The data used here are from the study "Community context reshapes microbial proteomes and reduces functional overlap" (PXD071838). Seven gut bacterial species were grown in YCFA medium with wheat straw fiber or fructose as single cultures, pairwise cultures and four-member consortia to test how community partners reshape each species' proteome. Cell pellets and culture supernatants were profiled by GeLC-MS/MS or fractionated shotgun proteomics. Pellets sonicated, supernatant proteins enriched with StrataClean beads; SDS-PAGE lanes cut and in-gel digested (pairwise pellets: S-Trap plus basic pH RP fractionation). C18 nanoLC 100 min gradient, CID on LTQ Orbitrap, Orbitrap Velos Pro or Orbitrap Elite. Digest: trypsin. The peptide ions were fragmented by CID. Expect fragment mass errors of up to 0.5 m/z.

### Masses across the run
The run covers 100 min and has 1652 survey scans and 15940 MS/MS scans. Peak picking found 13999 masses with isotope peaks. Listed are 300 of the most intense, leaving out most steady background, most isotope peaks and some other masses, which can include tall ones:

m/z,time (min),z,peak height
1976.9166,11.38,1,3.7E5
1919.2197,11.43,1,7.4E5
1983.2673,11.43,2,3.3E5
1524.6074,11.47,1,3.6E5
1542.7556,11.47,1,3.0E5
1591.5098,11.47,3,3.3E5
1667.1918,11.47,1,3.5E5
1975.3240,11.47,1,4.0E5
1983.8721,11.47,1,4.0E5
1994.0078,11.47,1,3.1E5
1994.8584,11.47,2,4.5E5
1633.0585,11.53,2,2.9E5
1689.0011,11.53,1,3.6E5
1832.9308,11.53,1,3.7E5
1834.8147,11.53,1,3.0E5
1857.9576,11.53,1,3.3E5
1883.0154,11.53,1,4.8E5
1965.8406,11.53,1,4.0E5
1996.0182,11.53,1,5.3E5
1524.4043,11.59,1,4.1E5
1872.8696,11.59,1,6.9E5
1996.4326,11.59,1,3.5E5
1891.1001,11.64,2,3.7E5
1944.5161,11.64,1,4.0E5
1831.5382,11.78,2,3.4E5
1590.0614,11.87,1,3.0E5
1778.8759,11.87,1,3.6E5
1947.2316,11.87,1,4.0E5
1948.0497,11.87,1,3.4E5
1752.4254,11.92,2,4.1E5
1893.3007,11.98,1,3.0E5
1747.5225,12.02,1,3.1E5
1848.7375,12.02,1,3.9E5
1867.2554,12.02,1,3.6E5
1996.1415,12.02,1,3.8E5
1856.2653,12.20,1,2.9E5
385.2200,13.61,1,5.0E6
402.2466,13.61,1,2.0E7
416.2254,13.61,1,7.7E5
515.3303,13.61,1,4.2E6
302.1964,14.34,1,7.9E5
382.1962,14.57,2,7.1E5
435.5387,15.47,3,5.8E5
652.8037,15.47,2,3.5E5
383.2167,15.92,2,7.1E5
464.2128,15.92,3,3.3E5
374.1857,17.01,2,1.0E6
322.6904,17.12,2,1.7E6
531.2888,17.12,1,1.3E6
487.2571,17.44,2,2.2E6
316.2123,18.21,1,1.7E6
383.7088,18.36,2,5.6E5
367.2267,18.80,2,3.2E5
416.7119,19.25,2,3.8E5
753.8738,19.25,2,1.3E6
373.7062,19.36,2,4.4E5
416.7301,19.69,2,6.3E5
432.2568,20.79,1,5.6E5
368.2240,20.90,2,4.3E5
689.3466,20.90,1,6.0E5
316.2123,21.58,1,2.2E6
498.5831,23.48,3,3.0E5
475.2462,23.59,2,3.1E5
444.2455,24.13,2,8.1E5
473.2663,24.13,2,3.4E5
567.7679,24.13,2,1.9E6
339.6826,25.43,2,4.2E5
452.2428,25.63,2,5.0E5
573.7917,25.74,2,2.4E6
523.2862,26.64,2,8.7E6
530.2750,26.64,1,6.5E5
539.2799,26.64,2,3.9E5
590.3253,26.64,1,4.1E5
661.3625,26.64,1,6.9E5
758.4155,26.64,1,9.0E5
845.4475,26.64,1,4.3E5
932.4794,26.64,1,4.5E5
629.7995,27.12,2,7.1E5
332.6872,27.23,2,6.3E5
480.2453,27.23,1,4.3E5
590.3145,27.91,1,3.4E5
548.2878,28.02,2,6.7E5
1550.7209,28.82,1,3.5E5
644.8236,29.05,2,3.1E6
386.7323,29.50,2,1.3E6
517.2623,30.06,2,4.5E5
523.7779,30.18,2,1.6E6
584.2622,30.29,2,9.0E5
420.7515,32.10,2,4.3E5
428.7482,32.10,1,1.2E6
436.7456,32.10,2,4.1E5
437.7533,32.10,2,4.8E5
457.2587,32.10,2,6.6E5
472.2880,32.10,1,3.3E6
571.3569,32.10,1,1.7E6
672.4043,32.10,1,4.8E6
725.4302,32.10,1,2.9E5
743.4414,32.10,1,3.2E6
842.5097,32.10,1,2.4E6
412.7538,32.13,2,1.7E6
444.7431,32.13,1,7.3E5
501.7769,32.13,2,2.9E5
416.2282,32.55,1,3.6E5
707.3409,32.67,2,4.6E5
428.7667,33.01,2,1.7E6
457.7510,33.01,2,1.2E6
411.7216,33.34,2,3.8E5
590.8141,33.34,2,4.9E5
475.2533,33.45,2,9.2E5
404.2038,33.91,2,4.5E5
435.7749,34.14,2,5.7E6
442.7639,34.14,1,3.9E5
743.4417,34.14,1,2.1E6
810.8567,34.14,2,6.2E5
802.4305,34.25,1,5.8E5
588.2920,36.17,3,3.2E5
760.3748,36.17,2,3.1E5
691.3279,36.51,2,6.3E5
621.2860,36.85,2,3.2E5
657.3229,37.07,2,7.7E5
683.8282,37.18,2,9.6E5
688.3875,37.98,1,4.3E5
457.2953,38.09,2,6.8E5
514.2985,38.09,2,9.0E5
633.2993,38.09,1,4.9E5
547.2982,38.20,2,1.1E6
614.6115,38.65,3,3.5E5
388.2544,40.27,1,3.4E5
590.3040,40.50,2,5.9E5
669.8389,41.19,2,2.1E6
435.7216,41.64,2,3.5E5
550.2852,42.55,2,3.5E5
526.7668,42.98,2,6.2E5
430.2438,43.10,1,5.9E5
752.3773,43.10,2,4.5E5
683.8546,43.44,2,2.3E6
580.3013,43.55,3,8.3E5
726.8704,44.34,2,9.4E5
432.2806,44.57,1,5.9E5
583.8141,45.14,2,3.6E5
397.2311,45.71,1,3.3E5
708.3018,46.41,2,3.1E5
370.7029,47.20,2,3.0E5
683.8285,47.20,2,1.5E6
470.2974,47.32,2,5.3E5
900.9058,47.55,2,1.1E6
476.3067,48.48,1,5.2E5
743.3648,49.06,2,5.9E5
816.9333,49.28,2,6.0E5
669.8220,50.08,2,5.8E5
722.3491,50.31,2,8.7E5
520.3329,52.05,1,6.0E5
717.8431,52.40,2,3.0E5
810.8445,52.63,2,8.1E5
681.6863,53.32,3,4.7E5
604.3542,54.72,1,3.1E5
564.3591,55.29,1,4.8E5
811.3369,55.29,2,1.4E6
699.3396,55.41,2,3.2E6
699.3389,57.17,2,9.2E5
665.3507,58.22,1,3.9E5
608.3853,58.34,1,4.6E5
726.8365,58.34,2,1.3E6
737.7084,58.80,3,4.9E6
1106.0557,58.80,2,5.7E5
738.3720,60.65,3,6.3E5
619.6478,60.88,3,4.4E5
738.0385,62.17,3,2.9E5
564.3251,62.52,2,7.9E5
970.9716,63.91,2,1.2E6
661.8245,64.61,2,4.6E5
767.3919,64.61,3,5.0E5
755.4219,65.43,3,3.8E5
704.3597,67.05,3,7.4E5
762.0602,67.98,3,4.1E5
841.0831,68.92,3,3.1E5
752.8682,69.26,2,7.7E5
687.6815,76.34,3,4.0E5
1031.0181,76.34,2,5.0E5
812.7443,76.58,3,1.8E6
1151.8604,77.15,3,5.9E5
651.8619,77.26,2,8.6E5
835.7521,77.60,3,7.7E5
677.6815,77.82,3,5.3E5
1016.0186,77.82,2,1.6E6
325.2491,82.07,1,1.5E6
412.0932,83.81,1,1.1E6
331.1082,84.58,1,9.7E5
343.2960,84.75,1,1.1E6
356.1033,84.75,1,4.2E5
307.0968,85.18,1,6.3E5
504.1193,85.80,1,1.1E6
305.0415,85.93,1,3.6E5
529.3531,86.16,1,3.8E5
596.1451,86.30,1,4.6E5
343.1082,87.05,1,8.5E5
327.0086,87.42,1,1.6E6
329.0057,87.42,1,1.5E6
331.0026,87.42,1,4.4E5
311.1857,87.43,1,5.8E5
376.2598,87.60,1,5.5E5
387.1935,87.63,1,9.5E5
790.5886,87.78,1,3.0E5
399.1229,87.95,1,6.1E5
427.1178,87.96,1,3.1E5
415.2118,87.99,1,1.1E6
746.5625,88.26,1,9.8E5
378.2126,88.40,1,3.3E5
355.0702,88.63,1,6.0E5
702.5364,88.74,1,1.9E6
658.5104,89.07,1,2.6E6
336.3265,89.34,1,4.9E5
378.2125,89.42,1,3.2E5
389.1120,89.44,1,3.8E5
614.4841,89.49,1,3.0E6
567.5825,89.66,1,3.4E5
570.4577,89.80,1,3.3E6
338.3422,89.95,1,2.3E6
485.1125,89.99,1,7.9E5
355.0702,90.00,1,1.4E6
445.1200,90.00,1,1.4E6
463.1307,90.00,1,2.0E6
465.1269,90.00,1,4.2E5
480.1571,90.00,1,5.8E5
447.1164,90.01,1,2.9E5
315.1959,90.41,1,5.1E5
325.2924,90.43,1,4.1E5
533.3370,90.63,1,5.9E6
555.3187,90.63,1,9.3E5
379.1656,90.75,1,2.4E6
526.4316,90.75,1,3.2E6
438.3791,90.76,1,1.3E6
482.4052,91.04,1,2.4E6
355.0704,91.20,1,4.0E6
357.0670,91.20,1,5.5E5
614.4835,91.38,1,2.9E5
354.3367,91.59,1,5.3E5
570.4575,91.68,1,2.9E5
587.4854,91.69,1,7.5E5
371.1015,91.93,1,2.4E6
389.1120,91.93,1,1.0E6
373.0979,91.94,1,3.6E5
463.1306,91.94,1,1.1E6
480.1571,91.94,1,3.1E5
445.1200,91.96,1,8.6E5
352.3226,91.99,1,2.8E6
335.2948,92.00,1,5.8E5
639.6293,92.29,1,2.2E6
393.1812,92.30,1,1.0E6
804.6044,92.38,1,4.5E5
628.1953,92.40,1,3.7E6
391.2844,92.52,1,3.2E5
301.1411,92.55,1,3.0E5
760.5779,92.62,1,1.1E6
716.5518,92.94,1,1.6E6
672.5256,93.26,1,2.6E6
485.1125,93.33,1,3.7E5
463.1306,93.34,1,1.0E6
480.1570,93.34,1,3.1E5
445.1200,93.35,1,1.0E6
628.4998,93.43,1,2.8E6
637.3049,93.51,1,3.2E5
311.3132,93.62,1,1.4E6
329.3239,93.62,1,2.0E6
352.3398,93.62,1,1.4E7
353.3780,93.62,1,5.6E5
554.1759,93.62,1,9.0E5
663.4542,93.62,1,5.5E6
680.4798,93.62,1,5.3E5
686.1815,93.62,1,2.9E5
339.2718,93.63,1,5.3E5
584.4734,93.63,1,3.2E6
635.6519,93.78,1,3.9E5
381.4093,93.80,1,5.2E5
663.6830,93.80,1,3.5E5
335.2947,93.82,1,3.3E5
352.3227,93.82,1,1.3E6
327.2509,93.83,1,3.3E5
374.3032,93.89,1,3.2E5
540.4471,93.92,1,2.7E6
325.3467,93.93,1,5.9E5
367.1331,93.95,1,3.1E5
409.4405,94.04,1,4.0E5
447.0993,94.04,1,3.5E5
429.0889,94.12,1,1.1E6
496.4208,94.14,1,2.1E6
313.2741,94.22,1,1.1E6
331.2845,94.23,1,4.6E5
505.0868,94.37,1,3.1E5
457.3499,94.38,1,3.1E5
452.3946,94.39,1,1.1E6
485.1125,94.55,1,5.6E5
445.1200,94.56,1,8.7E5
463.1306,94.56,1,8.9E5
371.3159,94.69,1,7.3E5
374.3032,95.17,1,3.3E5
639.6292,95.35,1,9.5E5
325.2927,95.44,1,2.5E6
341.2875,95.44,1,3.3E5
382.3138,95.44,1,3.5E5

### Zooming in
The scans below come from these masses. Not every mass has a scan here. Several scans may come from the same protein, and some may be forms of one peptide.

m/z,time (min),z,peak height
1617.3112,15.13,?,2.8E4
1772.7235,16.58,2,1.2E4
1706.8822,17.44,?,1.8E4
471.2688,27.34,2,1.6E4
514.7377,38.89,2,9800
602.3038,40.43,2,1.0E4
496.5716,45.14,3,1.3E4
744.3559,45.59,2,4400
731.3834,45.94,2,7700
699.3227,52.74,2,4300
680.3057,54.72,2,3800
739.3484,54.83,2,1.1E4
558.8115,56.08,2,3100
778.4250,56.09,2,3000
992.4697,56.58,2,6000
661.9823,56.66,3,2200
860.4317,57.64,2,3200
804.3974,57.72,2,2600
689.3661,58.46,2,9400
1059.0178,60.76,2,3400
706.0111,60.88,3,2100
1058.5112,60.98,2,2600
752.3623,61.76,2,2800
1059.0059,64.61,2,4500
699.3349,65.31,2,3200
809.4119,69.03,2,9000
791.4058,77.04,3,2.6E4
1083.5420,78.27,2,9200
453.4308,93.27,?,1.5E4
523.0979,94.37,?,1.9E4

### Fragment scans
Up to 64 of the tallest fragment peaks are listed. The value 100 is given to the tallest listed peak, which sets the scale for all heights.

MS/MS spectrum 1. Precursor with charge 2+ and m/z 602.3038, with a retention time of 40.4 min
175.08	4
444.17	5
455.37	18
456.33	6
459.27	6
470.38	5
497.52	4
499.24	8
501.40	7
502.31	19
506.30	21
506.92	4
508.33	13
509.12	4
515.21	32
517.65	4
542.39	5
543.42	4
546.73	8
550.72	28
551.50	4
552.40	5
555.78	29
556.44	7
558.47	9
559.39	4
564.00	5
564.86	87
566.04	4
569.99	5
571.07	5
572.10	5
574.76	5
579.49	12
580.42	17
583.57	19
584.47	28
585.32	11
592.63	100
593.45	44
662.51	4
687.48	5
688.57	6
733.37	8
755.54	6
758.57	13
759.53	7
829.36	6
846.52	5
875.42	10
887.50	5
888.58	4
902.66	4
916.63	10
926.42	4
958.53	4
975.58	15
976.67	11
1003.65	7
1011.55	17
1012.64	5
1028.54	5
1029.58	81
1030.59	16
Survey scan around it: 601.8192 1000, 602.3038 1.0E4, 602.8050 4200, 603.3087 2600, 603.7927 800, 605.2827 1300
Ions assigned:
502.31: y9++
564.86: b10++
583.57: y6
758.57: b6
759.53: b6 M+1
875.42: y8
916.63: b8
1003.65: y9
1011.55: b9-H2O
1029.58: b9
1030.59: b9 M+1
Ranked matches: {"SLQEYHASIVG": "near certain, 99%"}
Source protein: Carbamoyl-phosphate synthase large subunit (SAMN02745229_01268, A0A1M5X469, Butyrivibrio fibrisolvens)

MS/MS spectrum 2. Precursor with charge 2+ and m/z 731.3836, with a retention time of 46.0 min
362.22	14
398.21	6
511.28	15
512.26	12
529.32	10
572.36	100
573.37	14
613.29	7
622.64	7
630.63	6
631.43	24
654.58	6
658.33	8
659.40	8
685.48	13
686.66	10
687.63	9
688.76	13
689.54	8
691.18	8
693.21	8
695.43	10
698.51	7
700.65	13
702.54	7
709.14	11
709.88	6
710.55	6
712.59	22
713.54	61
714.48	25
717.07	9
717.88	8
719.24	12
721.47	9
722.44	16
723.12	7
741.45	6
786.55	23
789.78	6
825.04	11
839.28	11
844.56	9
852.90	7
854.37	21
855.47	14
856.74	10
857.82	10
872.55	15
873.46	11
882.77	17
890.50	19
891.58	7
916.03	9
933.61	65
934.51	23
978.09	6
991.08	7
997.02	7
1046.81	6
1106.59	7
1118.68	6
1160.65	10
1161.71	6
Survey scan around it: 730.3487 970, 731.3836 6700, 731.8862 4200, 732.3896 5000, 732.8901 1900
Ions assigned:
362.22: y4
398.21: b4-H2O
511.28: b5-H2O
529.32: b5
572.36: y6
573.37: y6 M+1
631.43: y12++
658.33: b6-H2O
685.48: y7
722.44: parent-H2O++
786.55: y8
872.55: b8-H2O
890.50: b8
891.58: b8 M+1
933.61: y9
934.51: y9 M+1
1160.65: y11
1161.71: y11 M+1
Ranked matches: {"EATNIM[+15.9949]TLPITGGK": "near certain, 99%"}
Source protein: Carbamoyl-phosphate synthase large subunit (SAMN02745229_01268, A0A1M5X469, Butyrivibrio fibrisolvens)

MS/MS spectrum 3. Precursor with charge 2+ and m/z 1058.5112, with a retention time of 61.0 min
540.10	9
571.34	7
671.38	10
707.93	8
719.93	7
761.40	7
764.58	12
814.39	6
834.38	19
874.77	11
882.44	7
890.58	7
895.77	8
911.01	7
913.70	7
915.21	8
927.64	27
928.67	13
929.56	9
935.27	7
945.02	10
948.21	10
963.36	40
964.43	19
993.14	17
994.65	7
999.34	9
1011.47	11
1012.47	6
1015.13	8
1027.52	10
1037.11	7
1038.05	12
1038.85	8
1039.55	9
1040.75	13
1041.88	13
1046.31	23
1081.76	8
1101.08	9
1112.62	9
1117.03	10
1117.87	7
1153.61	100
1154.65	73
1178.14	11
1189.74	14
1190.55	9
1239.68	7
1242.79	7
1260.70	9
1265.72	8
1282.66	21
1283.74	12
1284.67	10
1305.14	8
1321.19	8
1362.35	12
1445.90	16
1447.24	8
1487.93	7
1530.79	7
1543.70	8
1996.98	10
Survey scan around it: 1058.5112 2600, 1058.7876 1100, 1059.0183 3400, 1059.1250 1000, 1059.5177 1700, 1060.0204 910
Ions assigned:
671.38: b6
834.38: b7
927.64: y10
928.67: y10 M+1
963.36: b8
964.43: b8 M+1
993.14: y19-H2O++
1039.55: y11-NH3
1153.61: y12
1154.65: y12 M+1
1189.74: b10
1190.55: b10 M+1
1265.72: y13-NH3
1282.66: y13
1283.74: y13 M+1
1445.90: y14
1543.70: b14
Ranked matches: {"LADIEEYEPEPSLGNGGLGR": "very likely, 90%"}
Source protein: Alpha-1,4 glucan phosphorylase (SAMN02745229_03472, A0A1M6D8T3, Butyrivibrio fibrisolvens)

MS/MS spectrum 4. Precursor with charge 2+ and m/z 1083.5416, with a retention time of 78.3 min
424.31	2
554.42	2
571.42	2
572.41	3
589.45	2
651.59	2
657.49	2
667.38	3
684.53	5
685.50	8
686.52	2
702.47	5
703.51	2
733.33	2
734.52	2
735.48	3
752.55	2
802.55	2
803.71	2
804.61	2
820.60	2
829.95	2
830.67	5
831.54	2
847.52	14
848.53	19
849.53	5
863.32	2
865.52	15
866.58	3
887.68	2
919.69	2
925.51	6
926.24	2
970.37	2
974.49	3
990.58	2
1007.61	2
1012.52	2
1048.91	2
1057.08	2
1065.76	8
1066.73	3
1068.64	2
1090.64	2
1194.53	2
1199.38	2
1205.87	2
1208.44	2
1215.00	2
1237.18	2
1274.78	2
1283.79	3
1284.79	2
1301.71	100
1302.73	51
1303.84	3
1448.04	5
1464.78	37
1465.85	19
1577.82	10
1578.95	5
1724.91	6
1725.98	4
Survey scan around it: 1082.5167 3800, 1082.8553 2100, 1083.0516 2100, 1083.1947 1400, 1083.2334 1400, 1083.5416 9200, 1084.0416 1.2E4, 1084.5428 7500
Ions assigned:
424.31: b4-H2O
571.42: b5-H2O
589.45: b5
684.53: b6-H2O
685.50: b6-NH3
686.52: b6-NH3 M+1
702.47: b6
703.51: b6 M+1
847.52: b7-H2O
848.53: b7-NH3
849.53: b7-NH3 M+1
865.52: b7
866.58: b7 M+1
974.49: y9
1283.79: y12-H2O
1284.79: y12-H2O M+1
1301.71: y12
1302.73: y12 M+1
1464.78: y13
1465.85: y13 M+1
1577.82: y14
1578.95: y14 M+1
1724.91: y15
1725.98: y15 M+1
Ranked matches: {"NLTLFLYPDDSDEAGNLLR": "near certain, 99%"}
Source protein: Alpha-1,4 glucan phosphorylase (SAMN02745229_03472, A0A1M6D8T3, Butyrivibrio fibrisolvens)

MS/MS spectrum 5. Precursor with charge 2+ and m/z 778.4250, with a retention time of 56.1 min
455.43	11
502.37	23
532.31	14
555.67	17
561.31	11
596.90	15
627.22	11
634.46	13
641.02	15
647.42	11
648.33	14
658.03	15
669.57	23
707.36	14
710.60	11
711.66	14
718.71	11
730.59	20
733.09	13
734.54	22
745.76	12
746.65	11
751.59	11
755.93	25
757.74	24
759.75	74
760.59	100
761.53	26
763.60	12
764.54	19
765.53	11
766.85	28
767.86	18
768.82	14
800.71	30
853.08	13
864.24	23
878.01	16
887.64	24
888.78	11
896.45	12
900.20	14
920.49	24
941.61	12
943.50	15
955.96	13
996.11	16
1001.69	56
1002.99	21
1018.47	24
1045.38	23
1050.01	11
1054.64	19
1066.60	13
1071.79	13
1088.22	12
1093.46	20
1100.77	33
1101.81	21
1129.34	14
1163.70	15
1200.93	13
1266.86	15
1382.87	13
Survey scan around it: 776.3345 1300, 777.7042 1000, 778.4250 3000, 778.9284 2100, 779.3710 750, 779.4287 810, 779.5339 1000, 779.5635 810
Ions assigned:
502.37: y4
669.57: b7 or y6-NH3
800.71: y7
887.64: y8
888.78: y8 M+1
941.61: b10
1001.69: y9
1054.64: b11
1100.77: y10
1101.81: y10 M+1
1266.86: b13
Ranked matches: {"AGDIVVNSNALLVDR": "near certain, 99%"}
Source protein: O-antigen ligase like membrane protein (SAMN02745229_02910, A0A1M6A836, Butyrivibrio fibrisolvens)

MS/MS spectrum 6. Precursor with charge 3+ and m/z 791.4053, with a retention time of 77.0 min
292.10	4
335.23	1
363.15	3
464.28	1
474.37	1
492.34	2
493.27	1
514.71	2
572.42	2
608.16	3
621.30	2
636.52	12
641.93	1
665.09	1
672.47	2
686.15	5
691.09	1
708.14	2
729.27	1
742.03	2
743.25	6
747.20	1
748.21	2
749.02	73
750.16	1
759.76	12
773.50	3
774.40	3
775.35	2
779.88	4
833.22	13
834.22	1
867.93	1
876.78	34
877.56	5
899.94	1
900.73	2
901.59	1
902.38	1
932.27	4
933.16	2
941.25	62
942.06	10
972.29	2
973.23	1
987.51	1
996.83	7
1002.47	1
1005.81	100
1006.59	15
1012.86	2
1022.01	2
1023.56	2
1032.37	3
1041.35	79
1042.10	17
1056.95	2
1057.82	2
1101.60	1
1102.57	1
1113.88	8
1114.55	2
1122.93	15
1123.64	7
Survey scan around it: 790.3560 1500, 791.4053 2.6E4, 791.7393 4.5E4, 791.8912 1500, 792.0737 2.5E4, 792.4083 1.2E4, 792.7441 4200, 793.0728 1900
Ions assigned:
292.10: b3
363.15: b4
608.16: y11++
621.30: b6
636.52: y12++
686.15: y13++
749.02: y20+++
759.76: y14++
833.22: y15++
876.78: y16++
941.25: y17++
972.29: b18++
1005.81: y18++
1041.35: y19++
1113.88: b21++ or y20-H2O++
1122.93: y20++
Ranked matches: {"GAYAEESFFVGADKLDELVAIK": "near certain, 99%"}
Source protein: Large ribosomal subunit protein uL10 (PRMUPPPA20_26670, A0AA37I490, Xylanibacter ruminicola)

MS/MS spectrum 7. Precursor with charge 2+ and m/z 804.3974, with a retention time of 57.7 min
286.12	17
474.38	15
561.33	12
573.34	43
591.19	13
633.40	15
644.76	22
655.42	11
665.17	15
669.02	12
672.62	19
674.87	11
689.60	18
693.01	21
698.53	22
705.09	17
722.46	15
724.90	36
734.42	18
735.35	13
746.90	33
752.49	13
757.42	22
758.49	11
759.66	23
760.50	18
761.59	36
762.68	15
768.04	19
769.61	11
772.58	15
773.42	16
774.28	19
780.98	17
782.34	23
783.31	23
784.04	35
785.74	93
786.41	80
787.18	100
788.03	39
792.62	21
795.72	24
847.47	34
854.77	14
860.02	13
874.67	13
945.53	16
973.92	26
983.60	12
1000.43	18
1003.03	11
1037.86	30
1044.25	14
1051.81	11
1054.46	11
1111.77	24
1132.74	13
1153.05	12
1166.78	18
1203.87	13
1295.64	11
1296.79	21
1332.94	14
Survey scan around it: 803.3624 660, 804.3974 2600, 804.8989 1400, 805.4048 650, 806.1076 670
Ions assigned:
734.42: b7
761.59: y6
762.68: y6 M+1
795.72: parent-H2O++
847.47: b8
874.67: y7
1037.86: y8
1166.78: y9
1203.87: b11
1295.64: y10
1332.94: b12
Ranked matches: {"AAVAEEYIDQIETR": "likely, 70%"}
Source protein: Nuclease SbcCD subunit C (SAMN02745229_03190, A0A1M6BM94, Butyrivibrio fibrisolvens), if the peptide is right

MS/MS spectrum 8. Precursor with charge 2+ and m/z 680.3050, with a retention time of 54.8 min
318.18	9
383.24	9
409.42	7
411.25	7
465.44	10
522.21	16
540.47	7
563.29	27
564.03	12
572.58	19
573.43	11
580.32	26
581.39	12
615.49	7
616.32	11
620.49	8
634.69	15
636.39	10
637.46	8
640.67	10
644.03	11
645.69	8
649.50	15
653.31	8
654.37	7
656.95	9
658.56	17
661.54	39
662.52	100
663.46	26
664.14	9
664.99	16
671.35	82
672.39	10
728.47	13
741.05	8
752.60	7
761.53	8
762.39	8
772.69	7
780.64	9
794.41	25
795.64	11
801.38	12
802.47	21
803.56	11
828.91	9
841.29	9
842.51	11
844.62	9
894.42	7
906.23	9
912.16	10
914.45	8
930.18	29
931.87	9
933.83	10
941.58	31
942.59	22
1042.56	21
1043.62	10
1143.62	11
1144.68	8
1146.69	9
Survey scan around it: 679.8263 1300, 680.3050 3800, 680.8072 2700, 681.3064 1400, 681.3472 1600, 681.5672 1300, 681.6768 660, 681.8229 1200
Ions assigned:
318.18: b3
563.29: y5-NH3 or y10-H2O++
572.58: y10++
580.32: y5
581.39: y5 M+1
653.31: a6
671.35: parent-H2O++
762.39: b7-H2O
794.41: y7
894.42: b8
941.58: y8
942.59: y8 M+1
1042.56: y9
1043.62: y9 M+1
1143.62: y10
1144.68: y10 M+1
Ranked matches: {"TDTTFDVNFGDK": "near certain, 99%"}
Source protein: Alpha-1,4 glucan phosphorylase (SAMN02745229_03472, A0A1M6D8T3, Butyrivibrio fibrisolvens)

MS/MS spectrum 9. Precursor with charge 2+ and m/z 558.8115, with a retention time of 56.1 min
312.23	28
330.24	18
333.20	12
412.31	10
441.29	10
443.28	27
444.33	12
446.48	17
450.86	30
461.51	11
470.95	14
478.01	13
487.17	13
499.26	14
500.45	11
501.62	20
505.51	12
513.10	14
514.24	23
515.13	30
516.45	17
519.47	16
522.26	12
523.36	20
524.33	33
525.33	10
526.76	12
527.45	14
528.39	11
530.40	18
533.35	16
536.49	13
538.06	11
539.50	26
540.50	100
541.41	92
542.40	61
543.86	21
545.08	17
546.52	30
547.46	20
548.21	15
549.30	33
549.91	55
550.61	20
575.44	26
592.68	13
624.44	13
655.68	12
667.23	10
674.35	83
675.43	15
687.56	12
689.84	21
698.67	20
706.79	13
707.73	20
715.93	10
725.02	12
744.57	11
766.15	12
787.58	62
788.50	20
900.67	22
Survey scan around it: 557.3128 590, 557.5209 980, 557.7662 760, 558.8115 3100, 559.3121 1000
Ions assigned:
312.23: b3-H2O
330.24: b3
333.20: y3
443.28: b4
446.48: y4
524.33: b5-H2O
525.33: b5-H2O M+1
549.91: parent-H2O++
575.44: y5
674.35: y6
675.43: y6 M+1
787.58: y7
788.50: y7 M+1
900.67: y8
Ranked matches: {"DTIIVELGEK": "near certain, 99%"}
Source protein: Large ribosomal subunit protein uL10 (PRMUPPPA20_26670, A0AA37I490, Xylanibacter ruminicola)

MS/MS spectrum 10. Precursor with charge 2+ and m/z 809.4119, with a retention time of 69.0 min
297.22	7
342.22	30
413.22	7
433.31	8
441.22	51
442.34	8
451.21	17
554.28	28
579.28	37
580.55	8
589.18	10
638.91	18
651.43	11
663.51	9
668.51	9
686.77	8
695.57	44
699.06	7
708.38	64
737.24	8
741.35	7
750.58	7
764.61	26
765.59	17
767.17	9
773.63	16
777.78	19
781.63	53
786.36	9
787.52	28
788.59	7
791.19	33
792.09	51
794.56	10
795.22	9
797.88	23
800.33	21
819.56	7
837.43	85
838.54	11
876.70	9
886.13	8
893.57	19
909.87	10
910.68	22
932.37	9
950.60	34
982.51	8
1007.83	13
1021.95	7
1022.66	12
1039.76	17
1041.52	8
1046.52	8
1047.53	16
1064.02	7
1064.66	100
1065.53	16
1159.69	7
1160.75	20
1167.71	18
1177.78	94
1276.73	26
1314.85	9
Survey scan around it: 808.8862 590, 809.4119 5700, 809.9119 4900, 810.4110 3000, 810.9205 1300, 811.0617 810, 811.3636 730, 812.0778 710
Ions assigned:
342.22: b3
413.22: a4
433.31: y3-H2O
441.22: b4
442.34: b4 M+1
451.21: y3
554.28: b5
579.28: y4
638.91: y10++
651.43: b6-NH3
668.51: b6
695.57: y11++
708.38: y5
764.61: b7-NH3
765.59: b7-NH3 M+1
781.63: b7
800.33: parent-H2O++
819.56: y6-H2O
837.43: y6
838.54: y6 M+1
893.57: b8-NH3
910.68: b8
950.60: y7
1022.66: b9-NH3
1039.76: b9
1046.52: y8-H2O
1047.53: y8-NH3
1064.66: y8
1065.53: y8 M+1
1159.69: y9-H2O
1167.71: b10
1177.78: y9
1276.73: y10
1314.85: b11
Ranked matches: {"DILVLNLEEQM[+15.9949]ER": "near certain, 99%"}
Source protein: Alpha-1,4 glucan phosphorylase (SAMN02745229_03472, A0A1M6D8T3, Butyrivibrio fibrisolvens)

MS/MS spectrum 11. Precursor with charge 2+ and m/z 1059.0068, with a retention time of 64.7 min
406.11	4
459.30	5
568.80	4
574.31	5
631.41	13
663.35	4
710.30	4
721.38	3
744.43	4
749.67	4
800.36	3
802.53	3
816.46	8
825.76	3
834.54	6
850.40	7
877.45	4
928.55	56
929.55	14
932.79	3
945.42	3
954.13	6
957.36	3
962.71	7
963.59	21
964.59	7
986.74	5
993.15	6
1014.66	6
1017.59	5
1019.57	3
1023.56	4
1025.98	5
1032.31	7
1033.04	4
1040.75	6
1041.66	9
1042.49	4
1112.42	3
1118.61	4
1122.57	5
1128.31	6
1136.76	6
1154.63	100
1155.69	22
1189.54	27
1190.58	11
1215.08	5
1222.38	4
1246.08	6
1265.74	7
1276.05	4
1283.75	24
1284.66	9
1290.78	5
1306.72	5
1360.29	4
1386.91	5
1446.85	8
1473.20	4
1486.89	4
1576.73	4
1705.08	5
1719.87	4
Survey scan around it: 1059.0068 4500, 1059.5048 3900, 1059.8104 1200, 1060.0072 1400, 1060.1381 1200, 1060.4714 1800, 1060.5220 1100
Compared with scan 3, the neutral mass is about 0.99 Da heavier. Shared peaks include that scan's b7, b8 and b10.
Ions assigned:
459.30: y5
574.31: y6
631.41: y7
744.43: y8
816.46: b7-H2O
834.54: b7
928.55: y10
929.55: y10 M+1
945.42: b8-H2O
963.59: b8
964.59: b8 M+1
1040.75: y11-NH3
1136.76: y12-H2O
1154.63: y12
1155.69: y12 M+1
1189.54: b10
1190.58: b10 M+1
1265.74: y13-H2O
1283.75: y13
1284.66: y13 M+1
1446.85: y14
1486.89: b13
Ranked matches: {"LADIEEYEPEPSLGN[+0.9840]GGLGR": "very likely, 90%"}
Source protein: Alpha-1,4 glucan phosphorylase (SAMN02745229_03472, A0A1M6D8T3, Butyrivibrio fibrisolvens)

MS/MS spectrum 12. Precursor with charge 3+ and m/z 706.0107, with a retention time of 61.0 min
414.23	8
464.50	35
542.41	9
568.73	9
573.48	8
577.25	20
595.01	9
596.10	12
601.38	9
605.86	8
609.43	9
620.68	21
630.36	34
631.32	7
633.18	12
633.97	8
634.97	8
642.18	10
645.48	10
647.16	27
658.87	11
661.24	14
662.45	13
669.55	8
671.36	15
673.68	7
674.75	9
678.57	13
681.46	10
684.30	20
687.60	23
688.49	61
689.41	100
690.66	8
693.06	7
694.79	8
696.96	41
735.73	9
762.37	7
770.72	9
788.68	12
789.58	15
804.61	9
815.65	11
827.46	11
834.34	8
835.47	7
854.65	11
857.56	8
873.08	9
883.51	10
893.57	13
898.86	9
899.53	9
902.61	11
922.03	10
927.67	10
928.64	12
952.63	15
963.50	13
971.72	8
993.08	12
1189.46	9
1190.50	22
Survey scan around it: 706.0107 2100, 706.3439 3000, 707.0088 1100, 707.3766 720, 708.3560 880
Same neutral mass as scan 3, in a different charge state and at about the same time. The peaks in common include that scan's b6, b7, b8, b10 and y10.
Ions assigned:
464.50: y10++
542.41: b5
573.48: y6
577.25: y12++
630.36: y7
631.32: y7 M+1
634.97: b11-H2O++
642.18: y13++
671.36: b6
678.57: b12-H2O++
687.60: b12++
834.34: b7
927.67: y10
963.50: b8
971.72: b19++
1189.46: b10
Ranked matches: {"LADIEEYEPEPSLGNGGLGR": "very likely, 90%"}
Source protein: Alpha-1,4 glucan phosphorylase (SAMN02745229_03472, A0A1M6D8T3, Butyrivibrio fibrisolvens)

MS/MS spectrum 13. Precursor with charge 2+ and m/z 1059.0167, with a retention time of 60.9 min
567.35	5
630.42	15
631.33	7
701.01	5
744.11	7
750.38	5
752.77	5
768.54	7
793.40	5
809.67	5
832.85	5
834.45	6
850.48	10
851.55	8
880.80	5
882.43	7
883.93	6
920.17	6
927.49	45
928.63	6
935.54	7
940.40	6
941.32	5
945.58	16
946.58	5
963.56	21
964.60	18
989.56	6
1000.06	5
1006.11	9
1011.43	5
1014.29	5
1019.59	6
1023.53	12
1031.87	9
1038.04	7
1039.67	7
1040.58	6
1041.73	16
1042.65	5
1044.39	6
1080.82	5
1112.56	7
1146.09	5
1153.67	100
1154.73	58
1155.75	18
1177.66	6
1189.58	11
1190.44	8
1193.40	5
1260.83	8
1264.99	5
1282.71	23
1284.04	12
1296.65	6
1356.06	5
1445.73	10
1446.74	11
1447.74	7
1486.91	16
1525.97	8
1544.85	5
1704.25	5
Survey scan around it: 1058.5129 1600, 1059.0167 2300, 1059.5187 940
Ions assigned:
630.42: y7
631.33: y7 M+1
834.45: b7
927.49: y10
928.63: y10 M+1
935.54: a8
945.58: b8-H2O
946.58: b8-H2O M+1
963.56: b8
1039.67: y11-NH3
1153.67: y12
1154.73: y12 M+1
1189.58: b10
1190.44: b10 M+1
1282.71: y13
1445.73: y14
1446.74: y14 M+1
1486.91: b13
Ranked matches: {"LADIEEYEPEPSLGNGGLGR via the M+1 peak": "very likely, 90%"}
Source protein: Alpha-1,4 glucan phosphorylase (SAMN02745229_03472, A0A1M6D8T3, Butyrivibrio fibrisolvens)

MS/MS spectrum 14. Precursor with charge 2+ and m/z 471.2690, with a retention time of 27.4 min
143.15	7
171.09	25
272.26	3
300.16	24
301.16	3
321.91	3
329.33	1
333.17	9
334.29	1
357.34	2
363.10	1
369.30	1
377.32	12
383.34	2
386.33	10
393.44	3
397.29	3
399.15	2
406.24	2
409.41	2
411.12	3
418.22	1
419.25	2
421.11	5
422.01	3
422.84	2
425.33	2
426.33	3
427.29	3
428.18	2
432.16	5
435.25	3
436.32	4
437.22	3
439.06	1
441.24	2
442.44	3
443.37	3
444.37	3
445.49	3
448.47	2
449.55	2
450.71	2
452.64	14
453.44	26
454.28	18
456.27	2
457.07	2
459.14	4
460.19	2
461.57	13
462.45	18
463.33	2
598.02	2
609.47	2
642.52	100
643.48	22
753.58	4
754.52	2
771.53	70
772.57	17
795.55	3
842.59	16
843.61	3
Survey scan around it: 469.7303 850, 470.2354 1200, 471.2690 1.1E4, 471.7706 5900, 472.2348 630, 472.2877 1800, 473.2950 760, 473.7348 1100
Ions assigned:
143.15: a2
171.09: b2
272.26: a3
300.16: b3
321.91: y6++
333.17: y3
377.32: y7-H2O++
386.33: y7++
397.29: b4
432.16: y4
462.45: parent-H2O++
609.47: b6
642.52: y6
643.48: y6 M+1
753.58: y7-H2O
771.53: y7
772.57: y7 M+1
795.55: b8
842.59: y8
843.61: y8 M+1
Ranked matches: {"VAEPIVGEK": "near certain, 99%"}
Source protein: Alpha-1,4 glucan phosphorylase (SAMN02745229_03472, A0A1M6D8T3, Butyrivibrio fibrisolvens)

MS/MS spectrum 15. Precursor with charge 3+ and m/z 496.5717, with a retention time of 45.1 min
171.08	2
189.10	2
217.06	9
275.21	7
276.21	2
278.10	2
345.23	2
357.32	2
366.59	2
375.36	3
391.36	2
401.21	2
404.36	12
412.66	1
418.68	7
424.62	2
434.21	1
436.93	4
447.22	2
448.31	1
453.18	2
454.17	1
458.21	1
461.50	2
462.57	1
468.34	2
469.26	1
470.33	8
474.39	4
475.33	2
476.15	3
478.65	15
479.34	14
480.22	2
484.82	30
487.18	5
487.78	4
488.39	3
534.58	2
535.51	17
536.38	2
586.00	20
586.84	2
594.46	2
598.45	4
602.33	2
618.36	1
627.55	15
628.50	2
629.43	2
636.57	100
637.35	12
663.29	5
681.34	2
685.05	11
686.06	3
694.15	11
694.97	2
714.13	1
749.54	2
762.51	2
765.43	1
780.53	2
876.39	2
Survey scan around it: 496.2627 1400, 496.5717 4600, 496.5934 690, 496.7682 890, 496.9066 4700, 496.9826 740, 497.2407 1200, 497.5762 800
Ions assigned:
217.06: b2
275.21: y2
404.36: y7++
447.22: y4
535.51: y9++
586.00: y10++
594.46: y5
627.55: y11-H2O++
636.57: y11++
663.29: b6-H2O
685.05: y12-H2O++
694.15: y12++
876.39: b8-H2O
Ranked matches: {"TDTTFDVNFGDKK": "near certain, 99%"}
Source protein: Alpha-1,4 glucan phosphorylase (SAMN02745229_03472, A0A1M6D8T3, Butyrivibrio fibrisolvens)

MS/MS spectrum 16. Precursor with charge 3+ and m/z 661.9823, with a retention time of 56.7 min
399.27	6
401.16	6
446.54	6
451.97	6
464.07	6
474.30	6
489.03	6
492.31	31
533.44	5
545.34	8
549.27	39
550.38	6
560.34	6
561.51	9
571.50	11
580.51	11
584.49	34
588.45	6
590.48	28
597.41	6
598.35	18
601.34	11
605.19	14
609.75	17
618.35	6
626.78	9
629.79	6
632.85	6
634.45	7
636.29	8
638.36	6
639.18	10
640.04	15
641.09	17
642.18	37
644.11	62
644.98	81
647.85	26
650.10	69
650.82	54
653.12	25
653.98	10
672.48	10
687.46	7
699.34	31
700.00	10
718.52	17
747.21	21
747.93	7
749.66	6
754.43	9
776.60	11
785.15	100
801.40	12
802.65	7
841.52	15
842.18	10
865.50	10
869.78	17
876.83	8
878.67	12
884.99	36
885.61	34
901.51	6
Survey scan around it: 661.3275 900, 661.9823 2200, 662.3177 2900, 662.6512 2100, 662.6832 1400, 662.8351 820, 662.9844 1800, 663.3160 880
Ions assigned:
401.16: b4
474.30: y4-H2O
492.31: y4 or y9++
549.27: y5
550.38: y5 M+1
571.50: b12-H2O++
580.51: b12++
601.34: b6
672.48: b7
718.52: b14++
747.21: b15++
801.40: b8
878.67: y17++
Ranked matches: {"NNGDSIAEVTGTYLGPTM[+15.9949]K": "very likely, 90%"}
Source protein: Carbon starvation protein CstA (SAMN02745229_01550, A0A1M5YL85, Butyrivibrio fibrisolvens)

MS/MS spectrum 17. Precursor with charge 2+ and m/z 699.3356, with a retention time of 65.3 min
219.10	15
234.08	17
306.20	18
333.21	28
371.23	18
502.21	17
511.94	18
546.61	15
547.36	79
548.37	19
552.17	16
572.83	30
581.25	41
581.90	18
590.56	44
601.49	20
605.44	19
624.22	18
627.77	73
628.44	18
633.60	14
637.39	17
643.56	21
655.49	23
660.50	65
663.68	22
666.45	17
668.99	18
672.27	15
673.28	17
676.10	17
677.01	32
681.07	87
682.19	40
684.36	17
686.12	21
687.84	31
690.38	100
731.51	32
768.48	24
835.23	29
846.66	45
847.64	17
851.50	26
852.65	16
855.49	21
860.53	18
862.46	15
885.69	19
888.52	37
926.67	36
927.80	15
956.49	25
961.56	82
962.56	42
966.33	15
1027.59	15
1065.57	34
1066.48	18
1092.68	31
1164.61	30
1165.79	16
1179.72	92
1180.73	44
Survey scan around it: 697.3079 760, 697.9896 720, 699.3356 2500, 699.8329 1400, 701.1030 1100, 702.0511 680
Ions assigned:
219.10: b2
306.20: b3
333.21: y3
547.36: y5
548.37: y5 M+1
552.17: b5
590.56: y11++
660.50: y6
690.38: parent-H2O++
731.51: y7
846.66: y8
847.64: y8 M+1
851.50: b8
852.65: b8 M+1
961.56: y9
962.56: y9 M+1
1065.57: b10
1066.48: b10 M+1
1092.68: y10
1164.61: b11
1165.79: b11 M+1
1179.72: y11
1180.73: y11 M+1
Ranked matches: {"AFSMDDAIDVVSK": "near certain, 99%"}
Source protein: Alpha-1,4 glucan phosphorylase (SAMN02745229_03472, A0A1M6D8T3, Butyrivibrio fibrisolvens)

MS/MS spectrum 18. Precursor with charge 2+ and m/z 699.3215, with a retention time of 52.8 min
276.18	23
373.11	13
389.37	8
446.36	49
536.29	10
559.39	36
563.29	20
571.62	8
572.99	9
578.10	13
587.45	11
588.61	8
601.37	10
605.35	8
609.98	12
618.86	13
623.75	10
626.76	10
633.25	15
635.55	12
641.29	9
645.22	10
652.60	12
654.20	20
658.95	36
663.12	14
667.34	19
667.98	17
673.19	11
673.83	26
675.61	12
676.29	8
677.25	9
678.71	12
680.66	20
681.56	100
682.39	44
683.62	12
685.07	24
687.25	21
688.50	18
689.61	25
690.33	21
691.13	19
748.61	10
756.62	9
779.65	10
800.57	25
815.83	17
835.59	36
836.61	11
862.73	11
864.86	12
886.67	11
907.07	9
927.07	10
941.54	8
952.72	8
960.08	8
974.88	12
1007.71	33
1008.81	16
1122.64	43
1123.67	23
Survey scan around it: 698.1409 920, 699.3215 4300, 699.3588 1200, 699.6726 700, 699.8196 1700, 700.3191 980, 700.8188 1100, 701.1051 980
Ions assigned:
276.18: b2 or y2
373.11: b3-H2O
389.37: y3
446.36: y4
559.39: y5
563.29: b5
688.50: y6
690.33: parent-H2O++
835.59: y7
836.61: y7 M+1
1007.71: y9
1008.81: y9 M+1
1122.64: y10
1123.67: y10 M+1
Ranked matches: {"M[+15.9949]QDGDFELGLTR": "near certain, 99%"}
Source protein: Oligopeptide transport system substrate-binding protein (SAMN02745229_03056, A0A1M6B0Y4, Butyrivibrio fibrisolvens)

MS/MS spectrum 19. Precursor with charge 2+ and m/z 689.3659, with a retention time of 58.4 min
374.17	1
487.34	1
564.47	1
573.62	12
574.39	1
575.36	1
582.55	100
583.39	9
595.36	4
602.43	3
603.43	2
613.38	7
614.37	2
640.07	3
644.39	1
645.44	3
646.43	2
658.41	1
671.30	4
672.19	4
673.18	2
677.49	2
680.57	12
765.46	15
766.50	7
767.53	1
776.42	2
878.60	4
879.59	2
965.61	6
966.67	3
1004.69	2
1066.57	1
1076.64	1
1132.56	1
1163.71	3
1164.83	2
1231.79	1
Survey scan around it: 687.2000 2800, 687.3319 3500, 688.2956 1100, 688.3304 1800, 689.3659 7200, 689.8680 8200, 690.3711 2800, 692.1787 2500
Ions assigned:
487.34: y4
573.62: y10-H2O++
582.55: y10++
595.36: b6-H2O
602.43: y5
603.43: y5 M+1
613.38: b6
614.37: b6 M+1
640.07: y11++
680.57: parent-H2O++
765.46: y6
766.50: y6 M+1
776.42: b7
878.60: y7
879.59: y7 M+1
965.61: y8
966.67: y8 M+1
1163.71: y10
1164.83: y10 M+1
Ranked matches: {"VDPTSIYDIQVK": "near certain, 99%"}
Source protein: Alpha-1,4 glucan phosphorylase (SAMN02745229_03472, A0A1M6D8T3, Butyrivibrio fibrisolvens)

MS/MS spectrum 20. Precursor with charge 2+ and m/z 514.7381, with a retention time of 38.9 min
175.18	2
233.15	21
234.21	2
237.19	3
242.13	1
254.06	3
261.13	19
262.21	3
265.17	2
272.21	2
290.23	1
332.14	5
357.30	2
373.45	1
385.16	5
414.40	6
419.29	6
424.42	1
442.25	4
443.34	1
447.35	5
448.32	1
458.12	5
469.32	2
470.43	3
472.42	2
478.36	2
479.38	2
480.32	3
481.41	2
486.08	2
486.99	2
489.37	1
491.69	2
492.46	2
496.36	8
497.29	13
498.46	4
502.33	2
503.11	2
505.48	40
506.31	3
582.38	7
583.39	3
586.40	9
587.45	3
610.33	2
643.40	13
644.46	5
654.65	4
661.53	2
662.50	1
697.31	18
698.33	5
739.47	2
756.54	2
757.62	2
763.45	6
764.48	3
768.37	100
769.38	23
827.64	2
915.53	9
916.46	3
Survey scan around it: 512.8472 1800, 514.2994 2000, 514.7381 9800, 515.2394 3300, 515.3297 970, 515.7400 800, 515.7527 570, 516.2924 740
Ions assigned:
233.15: a2
261.13: b2
332.14: b3
419.29: y3
447.35: b4
448.32: b4 M+1
505.48: parent-H2O++
697.31: y5
698.33: y5 M+1
768.37: y6
769.38: y6 M+1
915.53: y7
916.46: y7 M+1
Ranked matches: {"IFADYEDR": "near certain, 99%"}
Source protein: Alpha-1,4 glucan phosphorylase (SAMN02745229_03472, A0A1M6D8T3, Butyrivibrio fibrisolvens)

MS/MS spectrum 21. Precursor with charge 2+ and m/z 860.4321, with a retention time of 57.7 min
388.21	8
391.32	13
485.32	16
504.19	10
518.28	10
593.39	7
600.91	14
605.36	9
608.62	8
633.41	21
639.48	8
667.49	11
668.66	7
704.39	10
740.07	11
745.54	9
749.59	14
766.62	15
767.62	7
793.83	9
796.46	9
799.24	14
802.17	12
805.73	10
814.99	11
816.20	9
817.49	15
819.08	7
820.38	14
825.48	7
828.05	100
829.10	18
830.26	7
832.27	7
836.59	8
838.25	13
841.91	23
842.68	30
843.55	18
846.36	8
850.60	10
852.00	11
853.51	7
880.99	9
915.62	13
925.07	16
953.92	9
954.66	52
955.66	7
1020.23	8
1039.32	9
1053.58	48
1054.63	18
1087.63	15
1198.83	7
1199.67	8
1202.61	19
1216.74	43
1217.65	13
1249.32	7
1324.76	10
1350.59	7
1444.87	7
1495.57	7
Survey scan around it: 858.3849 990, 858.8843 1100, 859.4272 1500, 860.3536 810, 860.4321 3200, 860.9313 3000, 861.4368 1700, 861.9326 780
Ions assigned:
391.32: b3
633.41: y6
639.48: a5
667.49: b5
749.59: b6-NH3
766.62: b6
767.62: b6 M+1
796.46: y7
836.59: y8-NH3
850.60: b7-NH3
853.51: y8
954.66: y9
955.66: y9 M+1
1053.58: y10
1054.63: y10 M+1
1087.63: b9
1199.67: y11-NH3
1202.61: b10
1216.74: y11
1217.65: y11 M+1
Ranked matches: {"LYNLYVTGYDSGINK": "near certain, 99%"}
Source protein: Alpha-1,4 glucan phosphorylase (SAMN02745229_03472, A0A1M6D8T3, Butyrivibrio fibrisolvens)

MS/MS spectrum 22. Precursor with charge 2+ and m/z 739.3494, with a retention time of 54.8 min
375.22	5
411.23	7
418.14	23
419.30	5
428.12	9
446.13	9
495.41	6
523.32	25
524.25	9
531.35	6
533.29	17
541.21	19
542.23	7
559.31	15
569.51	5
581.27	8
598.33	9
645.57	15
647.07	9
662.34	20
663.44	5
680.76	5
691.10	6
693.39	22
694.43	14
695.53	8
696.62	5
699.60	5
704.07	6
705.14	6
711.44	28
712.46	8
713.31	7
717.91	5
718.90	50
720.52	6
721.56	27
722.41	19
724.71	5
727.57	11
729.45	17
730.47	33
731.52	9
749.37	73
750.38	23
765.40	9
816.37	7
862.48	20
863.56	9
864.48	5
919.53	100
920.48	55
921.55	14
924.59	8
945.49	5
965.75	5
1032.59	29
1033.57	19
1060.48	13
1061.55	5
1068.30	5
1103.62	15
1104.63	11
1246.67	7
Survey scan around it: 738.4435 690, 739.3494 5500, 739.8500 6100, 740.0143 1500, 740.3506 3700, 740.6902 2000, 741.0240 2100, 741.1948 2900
Ions assigned:
375.22: b4
418.14: y3 or a5
446.13: b5
531.35: a6
533.29: y4
559.31: b6
598.33: b7-H2O
645.57: y12++
662.34: y5
663.44: y5 M+1
711.44: b8-H2O
712.46: b8-H2O M+1
729.45: b8
730.47: parent-H2O++
749.37: y6
750.38: y6 M+1
816.37: b9
862.48: y7
863.56: y7 M+1
919.53: y8
920.48: y8 M+1
945.49: b10
1032.59: y9
1033.57: y9 M+1
1060.48: b11
1061.55: b11 M+1
1103.62: y10
1104.63: y10 M+1
1246.67: b12
Ranked matches: {"STGEALGLSEDWGR": "near certain, 99%"}
Source protein: Carbamoyl-phosphate synthase large subunit (SAMN02745229_01268, A0A1M5X469, Butyrivibrio fibrisolvens)

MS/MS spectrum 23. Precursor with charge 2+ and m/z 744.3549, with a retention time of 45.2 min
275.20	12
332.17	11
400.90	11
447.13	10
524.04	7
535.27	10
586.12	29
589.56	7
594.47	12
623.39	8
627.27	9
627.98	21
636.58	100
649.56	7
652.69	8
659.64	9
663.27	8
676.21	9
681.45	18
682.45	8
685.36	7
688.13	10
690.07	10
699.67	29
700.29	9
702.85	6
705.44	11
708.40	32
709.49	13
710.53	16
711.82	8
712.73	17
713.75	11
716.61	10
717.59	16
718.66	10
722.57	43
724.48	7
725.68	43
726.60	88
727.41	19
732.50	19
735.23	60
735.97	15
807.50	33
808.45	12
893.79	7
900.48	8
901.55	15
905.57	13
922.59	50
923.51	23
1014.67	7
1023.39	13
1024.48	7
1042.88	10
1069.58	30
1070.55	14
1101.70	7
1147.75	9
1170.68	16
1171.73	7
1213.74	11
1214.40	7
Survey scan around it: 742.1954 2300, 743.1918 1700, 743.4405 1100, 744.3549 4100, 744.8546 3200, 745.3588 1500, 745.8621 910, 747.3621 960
The same neutral mass as scan 15, in a different charge state and at about the same time. The peaks in common include that scan's y2, y5, y9++, y10++ and y11++.
Ions assigned:
275.20: y2
535.27: y9++
586.12: y10++
594.47: y5
636.58: y11++
663.27: b6-H2O
681.45: b6
682.45: b6 M+1
708.40: y6
709.49: y6 M+1
735.23: parent-H2O++
807.50: y7
808.45: y7 M+1
922.59: y8
923.51: y8 M+1
1069.58: y9
1070.55: y9 M+1
1170.68: y10
1171.73: y10 M+1
Ranked matches: {"TDTTFDVNFGDKK": "near certain, 99%"}
Source protein: Alpha-1,4 glucan phosphorylase (SAMN02745229_03472, A0A1M6D8T3, Butyrivibrio fibrisolvens)

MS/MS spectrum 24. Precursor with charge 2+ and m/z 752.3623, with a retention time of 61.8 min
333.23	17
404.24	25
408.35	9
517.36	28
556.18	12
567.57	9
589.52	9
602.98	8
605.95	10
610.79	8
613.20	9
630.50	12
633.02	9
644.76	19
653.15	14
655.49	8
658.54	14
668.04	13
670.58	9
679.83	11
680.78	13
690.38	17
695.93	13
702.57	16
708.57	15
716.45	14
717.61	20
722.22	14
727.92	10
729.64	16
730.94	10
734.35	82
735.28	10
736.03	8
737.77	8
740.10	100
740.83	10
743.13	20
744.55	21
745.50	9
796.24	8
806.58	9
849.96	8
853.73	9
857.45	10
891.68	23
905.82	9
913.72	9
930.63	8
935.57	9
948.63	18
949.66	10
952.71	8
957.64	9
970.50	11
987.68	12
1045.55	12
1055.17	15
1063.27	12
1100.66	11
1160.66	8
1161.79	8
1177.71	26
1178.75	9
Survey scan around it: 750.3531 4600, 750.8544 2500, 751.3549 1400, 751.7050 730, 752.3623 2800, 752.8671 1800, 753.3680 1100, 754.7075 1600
Ions assigned:
333.23: y3
404.24: y4
517.36: y5
556.18: b4
589.52: y11++
613.20: b5
630.50: y6
744.55: y7
745.50: y7 M+1
891.68: y8
930.63: y9-H2O
948.63: y9
949.66: y9 M+1
970.50: b8-NH3
1100.66: b9
1160.66: y11-NH3
1177.71: y11
1178.75: y11 M+1
Ranked matches: {"YYNDGFNILATGR": "near certain, 99%"}
Source protein: Carbamoyl-phosphate synthase large subunit (SAMN02745229_01268, A0A1M5X469, Butyrivibrio fibrisolvens)

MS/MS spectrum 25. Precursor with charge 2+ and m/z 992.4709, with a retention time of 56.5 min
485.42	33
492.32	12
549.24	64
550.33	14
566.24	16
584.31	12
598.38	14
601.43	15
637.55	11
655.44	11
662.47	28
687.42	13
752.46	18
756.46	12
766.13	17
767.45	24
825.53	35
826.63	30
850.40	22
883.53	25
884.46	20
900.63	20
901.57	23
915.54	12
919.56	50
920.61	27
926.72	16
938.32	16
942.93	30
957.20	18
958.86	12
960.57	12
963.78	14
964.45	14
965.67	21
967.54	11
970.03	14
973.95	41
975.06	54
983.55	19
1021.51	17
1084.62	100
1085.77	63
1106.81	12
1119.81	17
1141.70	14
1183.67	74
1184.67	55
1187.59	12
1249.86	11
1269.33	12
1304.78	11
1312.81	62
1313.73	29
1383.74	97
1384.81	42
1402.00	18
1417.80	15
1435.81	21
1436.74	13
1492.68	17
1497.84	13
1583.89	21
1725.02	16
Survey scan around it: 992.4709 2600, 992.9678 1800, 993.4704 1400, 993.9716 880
Ions assigned:
492.32: y4
549.24: y5
550.33: y5 M+1
584.31: b6-NH3
601.43: b6
655.44: b7-NH3
662.47: y6
825.53: y7
883.53: b9-NH3
900.63: b9
926.72: y18-H2O++ or y8
1084.62: y10
1085.77: y10 M+1
1183.67: y11
1184.67: y11 M+1
1312.81: y12
1313.73: y12 M+1
1383.74: y13
1384.81: y13 M+1
1417.80: b14-H2O
1435.81: b14
1436.74: b14 M+1
1492.68: b15
1583.89: y15
Ranked matches: {"NNGDSIAEVTGTYLGPTM[+15.9949]K": "near certain, 99%"}
Source protein: Carbon starvation protein CstA (SAMN02745229_01550, A0A1M5YL85, Butyrivibrio fibrisolvens)

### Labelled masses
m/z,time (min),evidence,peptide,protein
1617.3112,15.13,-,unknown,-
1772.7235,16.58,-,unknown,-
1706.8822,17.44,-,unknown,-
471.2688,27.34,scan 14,VAEPIVGEK,"Alpha-1,4 glucan phosphorylase (A0A1M6D8T3)"
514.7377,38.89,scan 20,IFADYEDR,"Alpha-1,4 glucan phosphorylase (A0A1M6D8T3)"
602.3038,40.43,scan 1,SLQEYHASIVG,Carbamoyl-phosphate synthase large subunit (A0A1M5X469)
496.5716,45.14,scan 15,TDTTFDVNFGDKK,"Alpha-1,4 glucan phosphorylase (A0A1M6D8T3)"
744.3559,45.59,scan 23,TDTTFDVNFGDKK,"Alpha-1,4 glucan phosphorylase (A0A1M6D8T3)"
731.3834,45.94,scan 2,EATNIM[+15.9949]TLPITGGK,Carbamoyl-phosphate synthase large subunit (A0A1M5X469)
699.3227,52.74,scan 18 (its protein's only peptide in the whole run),M[+15.9949]QDGDFELGLTR,Oligopeptide transport system substrate-binding protein (A0A1M6B0Y4) (rests on one peptide)
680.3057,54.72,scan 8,TDTTFDVNFGDK,"Alpha-1,4 glucan phosphorylase (A0A1M6D8T3)"
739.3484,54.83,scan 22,STGEALGLSEDWGR,Carbamoyl-phosphate synthase large subunit (A0A1M5X469)
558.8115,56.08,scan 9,DTIIVELGEK,Large ribosomal subunit protein uL10 (A0AA37I490)
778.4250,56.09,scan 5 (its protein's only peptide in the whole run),AGDIVVNSNALLVDR,O-antigen ligase like membrane protein (A0A1M6A836) (rests on one peptide)
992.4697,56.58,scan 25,NNGDSIAEVTGTYLGPTM[+15.9949]K,Carbon starvation protein CstA (A0A1M5YL85)
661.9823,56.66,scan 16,NNGDSIAEVTGTYLGPTM[+15.9949]K,Carbon starvation protein CstA (A0A1M5YL85)
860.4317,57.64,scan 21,LYNLYVTGYDSGINK,"Alpha-1,4 glucan phosphorylase (A0A1M6D8T3)"
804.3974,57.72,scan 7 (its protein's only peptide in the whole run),AAVAEEYIDQIETR (uncertain),"Nuclease SbcCD subunit C (A0A1M6BM94), if the peptide is right (rests on one peptide)"
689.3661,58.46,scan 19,VDPTSIYDIQVK,"Alpha-1,4 glucan phosphorylase (A0A1M6D8T3)"
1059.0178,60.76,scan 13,LADIEEYEPEPSLGNGGLGR via the M+1 peak,"Alpha-1,4 glucan phosphorylase (A0A1M6D8T3)"
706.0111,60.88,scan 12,LADIEEYEPEPSLGNGGLGR,"Alpha-1,4 glucan phosphorylase (A0A1M6D8T3)"
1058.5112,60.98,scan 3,LADIEEYEPEPSLGNGGLGR,"Alpha-1,4 glucan phosphorylase (A0A1M6D8T3)"
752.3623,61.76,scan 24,YYNDGFNILATGR,Carbamoyl-phosphate synthase large subunit (A0A1M5X469)
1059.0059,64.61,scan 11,LADIEEYEPEPSLGN[+0.9840]GGLGR,"Alpha-1,4 glucan phosphorylase (A0A1M6D8T3)"
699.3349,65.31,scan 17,AFSMDDAIDVVSK,"Alpha-1,4 glucan phosphorylase (A0A1M6D8T3)"
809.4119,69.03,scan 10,DILVLNLEEQM[+15.9949]ER,"Alpha-1,4 glucan phosphorylase (A0A1M6D8T3)"
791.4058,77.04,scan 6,GAYAEESFFVGADKLDELVAIK,Large ribosomal subunit protein uL10 (A0AA37I490)
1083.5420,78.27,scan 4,NLTLFLYPDDSDEAGNLLR,"Alpha-1,4 glucan phosphorylase (A0A1M6D8T3)"
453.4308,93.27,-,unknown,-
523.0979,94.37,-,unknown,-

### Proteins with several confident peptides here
- Scans 1, 2, 22 and 24: 4 peptides of Carbamoyl-phosphate synthase large subunit (SAMN02745229_01268, A0A1M5X469, Butyrivibrio fibrisolvens). These scans cover residues 857-870, 909-922, 960-972 and 1063-1073 of its 1073 residues.
- Scans 3, 4, 8, 10, 11, 12, 13, 14, 15, 17, 19, 20, 21 and 23: 10 peptides of Alpha-1,4 glucan phosphorylase (SAMN02745229_03472, A0A1M6D8T3, Butyrivibrio fibrisolvens). These scans cover residues 8-20, 52-60, 99-118, 172-184, 189-203, 231-249, 307-319, 495-506 and 726-733 of its 770 residues.
- Scans 6 and 9: 2 peptides of Large ribosomal subunit protein uL10 (PRMUPPPA20_26670, A0AA37I490, Xylanibacter ruminicola). These scans cover residues 7-16 and 108-129 of its 171 residues.